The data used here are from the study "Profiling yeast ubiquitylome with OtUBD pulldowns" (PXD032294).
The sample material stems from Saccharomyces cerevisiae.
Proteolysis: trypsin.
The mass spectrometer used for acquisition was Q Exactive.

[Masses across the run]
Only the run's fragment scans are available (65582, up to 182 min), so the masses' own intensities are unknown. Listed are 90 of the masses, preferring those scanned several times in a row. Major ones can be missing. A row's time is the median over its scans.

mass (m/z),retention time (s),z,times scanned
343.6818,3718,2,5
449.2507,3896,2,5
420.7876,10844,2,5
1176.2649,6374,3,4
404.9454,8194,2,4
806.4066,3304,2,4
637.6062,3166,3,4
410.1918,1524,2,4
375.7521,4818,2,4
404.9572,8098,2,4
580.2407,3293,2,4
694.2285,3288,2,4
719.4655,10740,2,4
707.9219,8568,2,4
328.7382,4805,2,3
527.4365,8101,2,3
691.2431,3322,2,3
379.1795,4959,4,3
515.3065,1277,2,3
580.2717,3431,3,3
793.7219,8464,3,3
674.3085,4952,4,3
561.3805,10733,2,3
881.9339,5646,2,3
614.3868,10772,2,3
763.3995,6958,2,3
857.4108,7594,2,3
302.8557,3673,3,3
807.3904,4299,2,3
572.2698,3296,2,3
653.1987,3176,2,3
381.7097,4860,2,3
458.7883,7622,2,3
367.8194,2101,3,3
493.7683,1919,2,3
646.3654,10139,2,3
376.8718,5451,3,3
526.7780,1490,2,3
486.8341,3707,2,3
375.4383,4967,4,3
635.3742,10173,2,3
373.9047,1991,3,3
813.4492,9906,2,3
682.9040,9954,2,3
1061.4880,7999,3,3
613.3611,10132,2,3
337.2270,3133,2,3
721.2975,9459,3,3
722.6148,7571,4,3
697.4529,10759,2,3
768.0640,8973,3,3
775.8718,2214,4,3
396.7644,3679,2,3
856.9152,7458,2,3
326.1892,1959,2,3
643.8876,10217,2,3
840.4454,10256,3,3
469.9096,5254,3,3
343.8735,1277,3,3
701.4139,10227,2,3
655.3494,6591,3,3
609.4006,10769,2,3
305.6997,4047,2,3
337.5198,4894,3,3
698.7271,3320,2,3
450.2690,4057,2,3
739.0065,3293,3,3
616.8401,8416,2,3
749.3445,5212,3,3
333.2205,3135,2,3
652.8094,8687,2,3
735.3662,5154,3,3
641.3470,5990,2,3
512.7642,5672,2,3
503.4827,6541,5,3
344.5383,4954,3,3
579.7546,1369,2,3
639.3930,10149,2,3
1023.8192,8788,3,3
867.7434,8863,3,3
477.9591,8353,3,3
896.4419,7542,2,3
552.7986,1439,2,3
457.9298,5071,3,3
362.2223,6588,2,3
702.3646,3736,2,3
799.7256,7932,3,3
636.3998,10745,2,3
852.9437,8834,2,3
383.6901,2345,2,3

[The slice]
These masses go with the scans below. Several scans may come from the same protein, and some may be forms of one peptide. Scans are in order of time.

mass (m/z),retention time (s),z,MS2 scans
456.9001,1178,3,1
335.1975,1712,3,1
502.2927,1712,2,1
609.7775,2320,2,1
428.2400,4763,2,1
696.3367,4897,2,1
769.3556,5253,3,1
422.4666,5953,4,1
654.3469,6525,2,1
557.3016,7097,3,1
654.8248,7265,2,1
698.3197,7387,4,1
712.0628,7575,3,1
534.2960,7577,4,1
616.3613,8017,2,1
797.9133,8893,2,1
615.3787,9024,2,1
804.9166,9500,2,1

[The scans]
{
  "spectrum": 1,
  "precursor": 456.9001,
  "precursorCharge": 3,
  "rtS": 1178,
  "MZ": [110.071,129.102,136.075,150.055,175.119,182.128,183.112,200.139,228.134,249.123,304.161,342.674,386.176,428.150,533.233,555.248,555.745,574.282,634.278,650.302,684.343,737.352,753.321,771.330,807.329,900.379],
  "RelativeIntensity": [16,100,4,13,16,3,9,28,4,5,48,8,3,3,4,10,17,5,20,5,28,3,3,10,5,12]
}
Candidate peptides:
1. LKQVEHTNDER [0.99]
From: cAMP-dependent protein kinase type 3 (TPK3, P05986) (or a close relative)
What each peak is:
mz,ion
175.119,y1
304.161,y2
533.233,y4
634.278,y5
771.330,y6
386.176,y6++
900.379,y7
753.321,y6-H2O
555.248,y9-H2O++
555.745,y9-NH3++
200.139,internal QV-CO
228.134,internal QV
110.071,imm H

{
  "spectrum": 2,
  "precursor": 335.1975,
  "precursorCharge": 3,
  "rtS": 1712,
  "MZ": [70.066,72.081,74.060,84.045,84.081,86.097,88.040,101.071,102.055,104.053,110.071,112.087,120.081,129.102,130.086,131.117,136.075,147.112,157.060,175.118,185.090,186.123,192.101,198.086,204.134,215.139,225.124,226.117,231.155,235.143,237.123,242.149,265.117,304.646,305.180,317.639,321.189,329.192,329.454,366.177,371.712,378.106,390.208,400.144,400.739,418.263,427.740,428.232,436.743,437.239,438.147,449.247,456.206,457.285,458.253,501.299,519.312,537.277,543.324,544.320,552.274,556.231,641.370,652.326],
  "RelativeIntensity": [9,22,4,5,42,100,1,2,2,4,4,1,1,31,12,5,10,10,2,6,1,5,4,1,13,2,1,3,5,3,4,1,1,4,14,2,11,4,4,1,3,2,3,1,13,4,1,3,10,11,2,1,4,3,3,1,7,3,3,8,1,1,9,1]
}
Candidate peptides:
1. KLESQLSAK [0.85]
From: GrpE protein homolog, mitochondrial (MGE1, P38523)
What each peak is:
mz,ion
147.112,y1
74.060,y1++
305.180,y3
418.263,y4
458.253,b4
129.102,y1-H2O
130.086,y1-NH3
329.192,p-H2O+++
84.045,imm E-H2O
84.081,imm K-NH3
86.097,imm L/I
101.071,imm Q
102.055,imm E

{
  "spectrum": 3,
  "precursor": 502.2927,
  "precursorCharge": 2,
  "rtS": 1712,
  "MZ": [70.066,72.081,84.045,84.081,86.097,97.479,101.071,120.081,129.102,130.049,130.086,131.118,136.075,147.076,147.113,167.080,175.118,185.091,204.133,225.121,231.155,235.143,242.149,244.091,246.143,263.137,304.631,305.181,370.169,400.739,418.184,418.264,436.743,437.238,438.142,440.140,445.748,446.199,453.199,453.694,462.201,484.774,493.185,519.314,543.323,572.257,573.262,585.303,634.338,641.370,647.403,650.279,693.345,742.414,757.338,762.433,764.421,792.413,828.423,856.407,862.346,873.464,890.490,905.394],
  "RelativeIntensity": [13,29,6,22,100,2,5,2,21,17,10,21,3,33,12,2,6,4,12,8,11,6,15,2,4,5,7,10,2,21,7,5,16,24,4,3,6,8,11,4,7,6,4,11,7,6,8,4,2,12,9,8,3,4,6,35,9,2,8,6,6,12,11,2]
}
The same neutral mass as scan 2, at another charge and at about the same time. Shared peaks include that scan's y1, y3 and y4.
Candidate peptides:
1. KLESQLSAK [0.60]
2. LAVLGGTSTGK [0.05]
Different peptides fit this precursor.
From: GrpE protein homolog, mitochondrial (MGE1, P38523), if the peptide is right
What each peak is (top candidate):
mz,ion
147.113,y1
305.181,y3
418.264,y4
129.102,y1-H2O
130.086,y1-NH3
84.045,imm E-H2O
84.081,imm K-NH3
86.097,imm L/I
101.071,imm Q

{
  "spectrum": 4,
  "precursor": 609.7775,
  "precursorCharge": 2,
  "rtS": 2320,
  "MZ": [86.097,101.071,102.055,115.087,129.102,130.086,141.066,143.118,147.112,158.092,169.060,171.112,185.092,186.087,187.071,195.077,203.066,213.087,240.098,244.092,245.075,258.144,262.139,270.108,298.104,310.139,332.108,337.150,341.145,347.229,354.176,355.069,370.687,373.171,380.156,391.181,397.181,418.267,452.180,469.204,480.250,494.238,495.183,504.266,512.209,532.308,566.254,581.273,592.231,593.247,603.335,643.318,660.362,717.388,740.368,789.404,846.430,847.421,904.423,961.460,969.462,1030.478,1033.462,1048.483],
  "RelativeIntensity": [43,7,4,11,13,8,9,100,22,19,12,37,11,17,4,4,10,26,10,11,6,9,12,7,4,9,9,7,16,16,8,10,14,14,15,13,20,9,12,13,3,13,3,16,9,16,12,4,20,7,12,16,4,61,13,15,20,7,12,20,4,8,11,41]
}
Candidate peptides:
1. ANEDGEVIEDK [0.99]
From: ATP-dependent RNA helicase HCA4 (HCA4, P20448) (or a close relative)
What each peak is:
mz,ion
147.112,y1
262.139,y2
391.181,y3
504.266,y4
603.335,y5
789.404,y7
904.423,y8
1033.462,y9
186.087,b2
129.102,y1-H2O
130.086,y1-NH3
373.171,y3-H2O
169.060,b2-NH3
298.104,b3-NH3
158.092,a2
86.097,imm L/I
102.055,imm E

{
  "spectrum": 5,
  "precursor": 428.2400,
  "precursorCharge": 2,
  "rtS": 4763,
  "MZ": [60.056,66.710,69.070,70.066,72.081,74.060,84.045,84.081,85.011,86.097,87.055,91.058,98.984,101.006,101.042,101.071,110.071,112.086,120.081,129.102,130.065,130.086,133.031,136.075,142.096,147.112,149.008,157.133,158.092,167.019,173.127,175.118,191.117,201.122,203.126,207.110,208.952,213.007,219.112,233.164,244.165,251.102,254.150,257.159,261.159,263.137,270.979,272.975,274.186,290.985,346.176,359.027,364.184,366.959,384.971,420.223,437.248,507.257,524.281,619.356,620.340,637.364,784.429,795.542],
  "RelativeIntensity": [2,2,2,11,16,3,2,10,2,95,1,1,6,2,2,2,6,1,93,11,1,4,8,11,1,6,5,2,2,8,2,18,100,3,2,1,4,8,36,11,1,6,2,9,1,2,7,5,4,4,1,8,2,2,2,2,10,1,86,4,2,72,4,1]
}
Candidate peptides:
1. AFISYVR [0.99]
From: ATP-dependent RNA helicase HCA4 (HCA4, P20448) (or a close relative)
What each peak is:
mz,ion
175.118,y1
274.186,y2
437.248,y3
524.281,y4
637.364,y5
784.429,y6
219.112,b2
158.092,y1-NH3
257.159,y2-NH3
420.223,y3-NH3
507.257,y4-NH3
619.356,y5-H2O
620.340,y5-NH3
191.117,a2
173.127,internal IS-CO
201.122,internal IS
233.164,internal FI-CO
251.102,internal SY
261.159,internal FI
263.137,internal YV
346.176,internal ISY-H2O
364.184,internal ISY
72.081,imm V
86.097,imm L/I
112.086,imm R-NH3
120.081,imm F
136.075,imm Y

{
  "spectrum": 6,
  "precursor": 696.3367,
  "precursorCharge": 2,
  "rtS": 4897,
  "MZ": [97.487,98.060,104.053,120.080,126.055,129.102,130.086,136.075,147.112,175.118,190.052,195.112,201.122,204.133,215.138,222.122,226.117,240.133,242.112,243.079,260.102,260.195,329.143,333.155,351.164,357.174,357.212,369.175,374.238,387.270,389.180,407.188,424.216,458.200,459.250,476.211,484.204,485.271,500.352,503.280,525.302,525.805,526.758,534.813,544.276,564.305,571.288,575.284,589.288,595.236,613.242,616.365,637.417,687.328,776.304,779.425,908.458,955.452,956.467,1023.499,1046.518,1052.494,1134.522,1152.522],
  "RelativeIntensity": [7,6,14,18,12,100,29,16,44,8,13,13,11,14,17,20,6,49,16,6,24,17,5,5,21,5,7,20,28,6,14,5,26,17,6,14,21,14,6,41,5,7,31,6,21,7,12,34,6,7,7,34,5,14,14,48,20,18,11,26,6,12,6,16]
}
Candidate peptides:
1. [Gln->pyro-Glu]-QKEDEYIENLK [0.99]
From: ATP-dependent RNA helicase HCA4 (HCA4, P20448) (or a close relative)
What each peak is:
mz,ion
147.112,y1
260.195,y2
374.238,y3
503.280,y4
616.365,y5
779.425,y6
908.458,y7
1023.499,y8
240.133,b2
369.175,b3
484.204,b4
613.242,b5
776.304,b6
129.102,y1-H2O
130.086,y1-NH3
357.212,y3-NH3
485.271,y4-H2O
1134.522,y9-H2O
222.122,b2-H2O
351.164,b3-H2O
595.236,b5-H2O
687.328,p-H2O++
357.174,internal IEN
136.075,imm Y

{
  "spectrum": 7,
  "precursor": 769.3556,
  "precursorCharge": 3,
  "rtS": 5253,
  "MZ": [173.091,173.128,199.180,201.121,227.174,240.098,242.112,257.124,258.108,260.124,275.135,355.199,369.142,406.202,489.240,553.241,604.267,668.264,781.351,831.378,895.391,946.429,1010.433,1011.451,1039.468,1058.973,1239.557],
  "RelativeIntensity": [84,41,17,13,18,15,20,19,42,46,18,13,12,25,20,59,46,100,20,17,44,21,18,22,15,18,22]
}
Candidate peptides:
1. TASIETLHESNLDNLDM[Oxidation]GSSR [0.90]
From: Uncharacterized protein YBR071W (YBR071W, P38243)
What each peak is:
mz,ion
406.202,y4
553.241,y5
668.264,y6
781.351,y7
895.391,y8
173.091,b2
260.124,b3
489.240,y5-CH4SO
604.267,y6-CH4SO
1058.973,y19-NH3++
242.112,b3-H2O
355.199,b4-H2O
173.128,internal SI-CO
201.121,internal SI

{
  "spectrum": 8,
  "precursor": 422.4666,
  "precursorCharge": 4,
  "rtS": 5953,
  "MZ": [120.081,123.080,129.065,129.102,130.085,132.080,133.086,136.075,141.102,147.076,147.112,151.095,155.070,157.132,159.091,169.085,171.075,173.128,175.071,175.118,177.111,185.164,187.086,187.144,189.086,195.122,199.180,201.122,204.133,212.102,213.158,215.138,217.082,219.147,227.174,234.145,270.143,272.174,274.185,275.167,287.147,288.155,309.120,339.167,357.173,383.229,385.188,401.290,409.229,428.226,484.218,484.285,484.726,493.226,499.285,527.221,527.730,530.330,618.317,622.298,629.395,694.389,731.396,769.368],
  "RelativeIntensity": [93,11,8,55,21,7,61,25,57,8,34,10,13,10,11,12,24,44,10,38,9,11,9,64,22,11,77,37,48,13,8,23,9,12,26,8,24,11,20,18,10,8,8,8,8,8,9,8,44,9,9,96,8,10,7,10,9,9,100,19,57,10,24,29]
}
Candidate peptides:
1. SSLISLTSEFGHGHSK [0.99]
From: Uncharacterized protein YBR071W (YBR071W, P38243)
What each peak is:
mz,ion
147.112,y1
234.145,y2
428.226,y4
622.298,y6
769.368,y7
385.188,y7++
493.226,y9++
175.071,b2
288.155,b3
129.102,y1-H2O
130.085,y1-NH3
484.218,y9-H2O++
270.143,b3-H2O
383.229,b4-H2O
147.076,a2
120.081,imm F

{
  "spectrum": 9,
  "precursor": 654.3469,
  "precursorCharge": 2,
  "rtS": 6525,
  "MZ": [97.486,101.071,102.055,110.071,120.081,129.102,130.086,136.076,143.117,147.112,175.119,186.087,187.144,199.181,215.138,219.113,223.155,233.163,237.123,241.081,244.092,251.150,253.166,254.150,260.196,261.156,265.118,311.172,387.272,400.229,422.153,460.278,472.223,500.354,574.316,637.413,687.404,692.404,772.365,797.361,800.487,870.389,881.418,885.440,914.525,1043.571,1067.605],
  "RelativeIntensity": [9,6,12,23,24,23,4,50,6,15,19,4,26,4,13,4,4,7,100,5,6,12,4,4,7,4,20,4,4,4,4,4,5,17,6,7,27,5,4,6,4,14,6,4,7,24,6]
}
Candidate peptides:
1. TYENILNAELK [0.99]
From: cAMP-dependent protein kinase type 3 (TPK3, P05986)
What each peak is:
mz,ion
147.112,y1
260.196,y2
460.278,y4
574.316,y5
687.404,y6
800.487,y7
914.525,y8
1043.571,y9
265.118,b2
129.102,y1-H2O
130.086,y1-NH3
237.123,a2
186.087,internal NA
244.092,internal EN
102.055,imm E
136.076,imm Y

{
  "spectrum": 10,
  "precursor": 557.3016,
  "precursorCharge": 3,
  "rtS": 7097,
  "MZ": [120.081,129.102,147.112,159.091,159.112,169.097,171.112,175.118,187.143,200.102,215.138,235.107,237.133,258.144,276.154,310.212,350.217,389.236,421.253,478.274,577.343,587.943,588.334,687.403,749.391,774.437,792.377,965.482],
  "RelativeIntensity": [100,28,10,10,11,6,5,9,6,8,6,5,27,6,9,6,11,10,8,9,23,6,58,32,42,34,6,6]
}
Candidate peptides:
1. VHIAGVGDFSVAQIEK [0.99]
From: Ribosome biogenesis protein BMS1 (BMS1, Q08965)
What each peak is:
mz,ion
147.112,y1
276.154,y2
389.236,y3
588.334,y5
687.403,y6
774.437,y7
237.133,b2
350.217,b3
421.253,b4
478.274,b5
577.343,b6
749.391,b8
129.102,y1-H2O
258.144,y2-H2O
965.482,b10-H2O
171.112,internal VA
200.102,internal AQ
235.107,internal FS
120.081,imm F

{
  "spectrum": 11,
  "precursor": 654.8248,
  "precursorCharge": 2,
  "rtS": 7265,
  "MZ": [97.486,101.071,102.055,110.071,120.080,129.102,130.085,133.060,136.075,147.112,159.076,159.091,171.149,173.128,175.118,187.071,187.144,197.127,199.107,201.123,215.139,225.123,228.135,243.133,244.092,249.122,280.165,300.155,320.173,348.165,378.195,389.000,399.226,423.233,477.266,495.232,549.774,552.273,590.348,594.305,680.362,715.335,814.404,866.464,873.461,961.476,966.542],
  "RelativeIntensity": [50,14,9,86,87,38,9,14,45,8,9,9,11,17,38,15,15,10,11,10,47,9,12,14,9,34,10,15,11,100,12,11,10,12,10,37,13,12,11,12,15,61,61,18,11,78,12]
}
Candidate peptides:
1. [Gln->pyro-Glu]-QVHFVYETFR [0.99]
From: ATP-dependent RNA helicase HCA4 (HCA4, P20448) (or a close relative)
What each peak is:
mz,ion
175.118,y1
423.233,y3
552.273,y4
715.335,y5
814.404,y6
961.476,y7
549.774,y8++
348.165,b3
495.232,b4
594.305,b5
320.173,a3
249.122,internal TF
101.071,imm Q
102.055,imm E
110.071,imm H
120.080,imm F
136.075,imm Y

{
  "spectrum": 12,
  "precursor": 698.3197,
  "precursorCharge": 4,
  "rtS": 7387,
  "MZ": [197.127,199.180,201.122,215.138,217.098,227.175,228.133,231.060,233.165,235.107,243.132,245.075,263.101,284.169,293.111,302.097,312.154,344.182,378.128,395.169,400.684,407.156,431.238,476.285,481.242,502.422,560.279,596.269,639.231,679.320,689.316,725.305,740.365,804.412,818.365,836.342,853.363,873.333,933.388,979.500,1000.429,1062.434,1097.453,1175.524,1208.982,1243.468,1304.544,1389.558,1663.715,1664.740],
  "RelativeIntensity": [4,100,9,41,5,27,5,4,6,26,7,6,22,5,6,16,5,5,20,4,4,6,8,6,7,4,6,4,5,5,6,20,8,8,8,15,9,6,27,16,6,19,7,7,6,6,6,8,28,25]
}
Candidate peptides:
1. LIFDDEGEAHPVYELEDEEEFHK [0.90]
From: ATP-dependent RNA helicase HCA4 (HCA4, P20448) (or a close relative)
What each peak is:
mz,ion
284.169,y2
431.238,y3
560.279,y4
689.316,y5
818.365,y6
933.388,y7
1062.434,y8
1175.524,y9
1304.544,y10
1663.715,y13
1208.982,y20++
227.175,b2
400.684,y6-H2O++
725.305,y11-H2O++
199.180,a2
197.127,internal PV
215.138,internal EL-CO
231.060,internal DD
235.107,internal FD-CO
243.132,internal EL
245.075,internal DE
263.101,internal FD
293.111,internal YE
302.097,internal DEG
378.128,internal FDD

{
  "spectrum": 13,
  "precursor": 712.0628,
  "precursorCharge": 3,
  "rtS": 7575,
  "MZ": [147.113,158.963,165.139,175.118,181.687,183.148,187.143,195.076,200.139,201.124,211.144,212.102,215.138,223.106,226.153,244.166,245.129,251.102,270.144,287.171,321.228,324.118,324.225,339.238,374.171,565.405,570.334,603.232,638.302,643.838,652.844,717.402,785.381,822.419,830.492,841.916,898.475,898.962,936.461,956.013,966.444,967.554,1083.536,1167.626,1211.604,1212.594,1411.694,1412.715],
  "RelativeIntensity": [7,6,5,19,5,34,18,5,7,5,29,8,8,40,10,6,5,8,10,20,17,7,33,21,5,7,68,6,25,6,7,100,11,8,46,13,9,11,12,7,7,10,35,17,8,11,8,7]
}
Candidate peptides:
1. KPILISAAEEDHIFPANLR [0.99]
From: Protein AIM2 (AIM2, P39721)
What each peak is:
mz,ion
175.118,y1
570.334,y5
717.402,y6
830.492,y7
967.554,y8
1211.604,y10
1411.694,y12
785.381,y14++
841.916,y15++
898.475,y16++
226.153,b2
339.238,b3
565.405,b5
1167.626,b11
652.844,b12++
321.228,b3-H2O
643.838,b12-H2O++
183.148,internal PI-CO
201.124,internal IS
211.144,internal PI
245.129,internal FP
324.225,internal PIL

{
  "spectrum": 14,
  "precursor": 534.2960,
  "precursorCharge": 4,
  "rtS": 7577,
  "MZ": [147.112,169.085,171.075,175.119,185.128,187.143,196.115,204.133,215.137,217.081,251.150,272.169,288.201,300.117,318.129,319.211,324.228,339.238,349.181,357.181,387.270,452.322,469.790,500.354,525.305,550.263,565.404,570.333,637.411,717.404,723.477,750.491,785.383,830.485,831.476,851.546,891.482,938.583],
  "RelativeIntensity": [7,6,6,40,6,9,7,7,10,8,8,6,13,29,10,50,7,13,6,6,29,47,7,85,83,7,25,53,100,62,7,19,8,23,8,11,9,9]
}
The same neutral mass as scan 13, at another charge and at about the same time. The peaks in common include that scan's b3, b5, y1, y5, y6, y7 and y14++.
Candidate peptides:
1. KPILISAAEEDHIFPANLR [0.99]
From: Protein AIM2 (AIM2, P39721)
What each peak is:
mz,ion
175.119,y1
288.201,y2
570.333,y5
717.404,y6
830.485,y7
785.383,y14++
339.238,b3
452.322,b4
565.404,b5
723.477,b7
324.228,internal PIL

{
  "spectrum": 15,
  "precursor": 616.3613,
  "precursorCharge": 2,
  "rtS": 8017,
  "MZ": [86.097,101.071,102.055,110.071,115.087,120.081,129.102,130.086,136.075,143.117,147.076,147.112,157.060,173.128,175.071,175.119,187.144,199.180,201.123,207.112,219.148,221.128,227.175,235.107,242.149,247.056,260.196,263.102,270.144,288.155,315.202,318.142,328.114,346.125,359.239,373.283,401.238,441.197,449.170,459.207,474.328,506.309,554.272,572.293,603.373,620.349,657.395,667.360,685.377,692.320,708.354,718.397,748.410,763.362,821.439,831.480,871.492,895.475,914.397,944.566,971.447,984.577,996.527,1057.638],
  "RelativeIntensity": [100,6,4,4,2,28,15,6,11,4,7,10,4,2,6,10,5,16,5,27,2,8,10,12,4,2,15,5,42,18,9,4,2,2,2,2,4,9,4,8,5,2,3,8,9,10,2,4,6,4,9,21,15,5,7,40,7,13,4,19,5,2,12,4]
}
Candidate peptides:
1. SSLLLDETLLK [0.99]
From: Uncharacterized protein YBR071W (YBR071W, P38243)
What each peak is:
mz,ion
147.112,y1
260.196,y2
373.283,y3
474.328,y4
603.373,y5
718.397,y6
831.480,y7
944.566,y8
1057.638,y9
175.071,b2
288.155,b3
401.238,b4
129.102,y1-H2O
130.086,y1-NH3
157.060,b2-H2O
270.144,b3-H2O
147.076,a2
173.128,internal SL-CO
199.180,internal LL-CO
201.123,internal SL
227.175,internal LL
328.114,internal DET-H2O
346.125,internal DET
459.207,internal LDET
86.097,imm L/I
102.055,imm E
Apparently also in the isolation window: SFTFQNFALR (2+, m/z 615.82): y1 175.119, b2 235.107, y3 359.239, y4 506.309, y5 620.349, y6 748.410, y7 895.475, y8 996.527

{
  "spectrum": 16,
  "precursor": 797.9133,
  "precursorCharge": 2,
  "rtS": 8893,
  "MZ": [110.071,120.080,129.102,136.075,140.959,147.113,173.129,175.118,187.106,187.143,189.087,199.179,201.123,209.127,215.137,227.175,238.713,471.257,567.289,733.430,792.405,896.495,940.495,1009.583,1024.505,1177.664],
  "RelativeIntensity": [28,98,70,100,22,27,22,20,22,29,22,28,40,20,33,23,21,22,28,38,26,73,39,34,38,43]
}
Candidate peptides:
1. TSDNPALYFALLNR [0.90]
From: Protein MNE1 (MNE1, P24720)
What each peak is:
mz,ion
175.118,y1
733.430,y6
896.495,y7
1009.583,y8
1177.664,y10
189.087,b2
199.179,internal LL-CO
227.175,internal LL
120.080,imm F
136.075,imm Y

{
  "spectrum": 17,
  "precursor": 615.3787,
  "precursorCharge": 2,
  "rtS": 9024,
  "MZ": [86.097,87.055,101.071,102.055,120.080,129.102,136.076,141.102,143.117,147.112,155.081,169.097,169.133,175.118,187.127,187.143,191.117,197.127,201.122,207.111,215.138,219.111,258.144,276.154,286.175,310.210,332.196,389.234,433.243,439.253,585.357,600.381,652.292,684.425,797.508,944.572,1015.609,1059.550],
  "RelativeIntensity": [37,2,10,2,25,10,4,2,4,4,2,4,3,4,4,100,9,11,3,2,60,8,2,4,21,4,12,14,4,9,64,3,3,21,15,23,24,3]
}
Candidate peptides:
1. TLAFLVPVIEK [0.99]
From: ATP-dependent RNA helicase HCA4 (HCA4, P20448) (or a close relative)
What each peak is:
mz,ion
147.112,y1
276.154,y2
389.234,y3
585.357,y5
684.425,y6
797.508,y7
944.572,y8
1015.609,y9
215.138,b2
286.175,b3
433.243,b4
129.102,y1-H2O
258.144,y2-H2O
197.127,b2-H2O
187.143,a2
191.117,internal AF-CO
219.111,internal AF
310.210,internal LVP
332.196,internal LAF
439.253,internal PVIE
86.097,imm L/I
102.055,imm E
120.080,imm F

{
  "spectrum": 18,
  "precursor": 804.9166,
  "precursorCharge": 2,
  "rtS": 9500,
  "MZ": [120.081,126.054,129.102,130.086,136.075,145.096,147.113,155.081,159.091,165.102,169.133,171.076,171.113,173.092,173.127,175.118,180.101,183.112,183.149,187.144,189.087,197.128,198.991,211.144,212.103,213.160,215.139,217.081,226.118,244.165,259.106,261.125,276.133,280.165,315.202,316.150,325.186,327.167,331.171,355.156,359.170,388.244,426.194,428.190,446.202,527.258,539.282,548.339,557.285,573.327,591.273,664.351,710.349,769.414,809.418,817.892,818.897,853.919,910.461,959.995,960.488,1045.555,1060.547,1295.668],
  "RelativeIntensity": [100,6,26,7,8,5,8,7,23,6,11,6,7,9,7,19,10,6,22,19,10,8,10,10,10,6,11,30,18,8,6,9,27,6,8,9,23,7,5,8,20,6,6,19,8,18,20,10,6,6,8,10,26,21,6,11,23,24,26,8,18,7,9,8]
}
Candidate peptides: no confident match

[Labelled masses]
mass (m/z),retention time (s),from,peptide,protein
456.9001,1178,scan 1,LKQVEHTNDER,TPK3 (or a close relative)
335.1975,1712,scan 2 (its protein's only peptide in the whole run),KLESQLSAK,MGE1 (rests on one peptide)
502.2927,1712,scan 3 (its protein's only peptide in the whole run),KLESQLSAK (uncertain),"MGE1, if the peptide is right (rests on one peptide)"
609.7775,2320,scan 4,ANEDGEVIEDK,HCA4 (or a close relative)
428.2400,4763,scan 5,AFISYVR,HCA4 (or a close relative)
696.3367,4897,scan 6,[Gln->pyro-Glu]-QKEDEYIENLK,HCA4 (or a close relative)
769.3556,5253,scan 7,TASIETLHESNLDNLDM[Oxidation]GSSR,YBR071W
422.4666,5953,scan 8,SSLISLTSEFGHGHSK,YBR071W
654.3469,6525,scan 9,TYENILNAELK,TPK3
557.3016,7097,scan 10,VHIAGVGDFSVAQIEK,BMS1
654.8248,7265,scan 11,[Gln->pyro-Glu]-QVHFVYETFR,HCA4 (or a close relative)
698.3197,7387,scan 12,LIFDDEGEAHPVYELEDEEEFHK,HCA4 (or a close relative)
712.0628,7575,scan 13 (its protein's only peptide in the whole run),KPILISAAEEDHIFPANLR,AIM2 (rests on one peptide)
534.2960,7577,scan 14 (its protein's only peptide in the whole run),KPILISAAEEDHIFPANLR,AIM2 (rests on one peptide)
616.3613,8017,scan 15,SSLLLDETLLK,YBR071W
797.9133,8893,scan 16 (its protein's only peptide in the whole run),TSDNPALYFALLNR,MNE1 (rests on one peptide)
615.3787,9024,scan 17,TLAFLVPVIEK,HCA4 (or a close relative)
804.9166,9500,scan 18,unknown,-

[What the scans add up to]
- Scans 1 and 9: 2 peptides of cAMP-dependent protein kinase type 3 (TPK3, P05986). These scans cover residues 127-137 and 291-301 of its 398 residues. 1 of the peptides could also come from a close relative.
- Scans 4, 5, 6, 11, 12 and 17: 6 peptides of ATP-dependent RNA helicase HCA4 (HCA4, P20448). These scans cover residues 17-27, 92-102, 303-312, 450-456, 516-526 and 612-634 of its 770 residues. Each could also come from a close relative.
- Scans 7, 8 and 15: 3 peptides of Uncharacterized protein YBR071W (YBR071W, P38243). These scans cover residues 28-43, 75-85 and 184-204 of its 211 residues.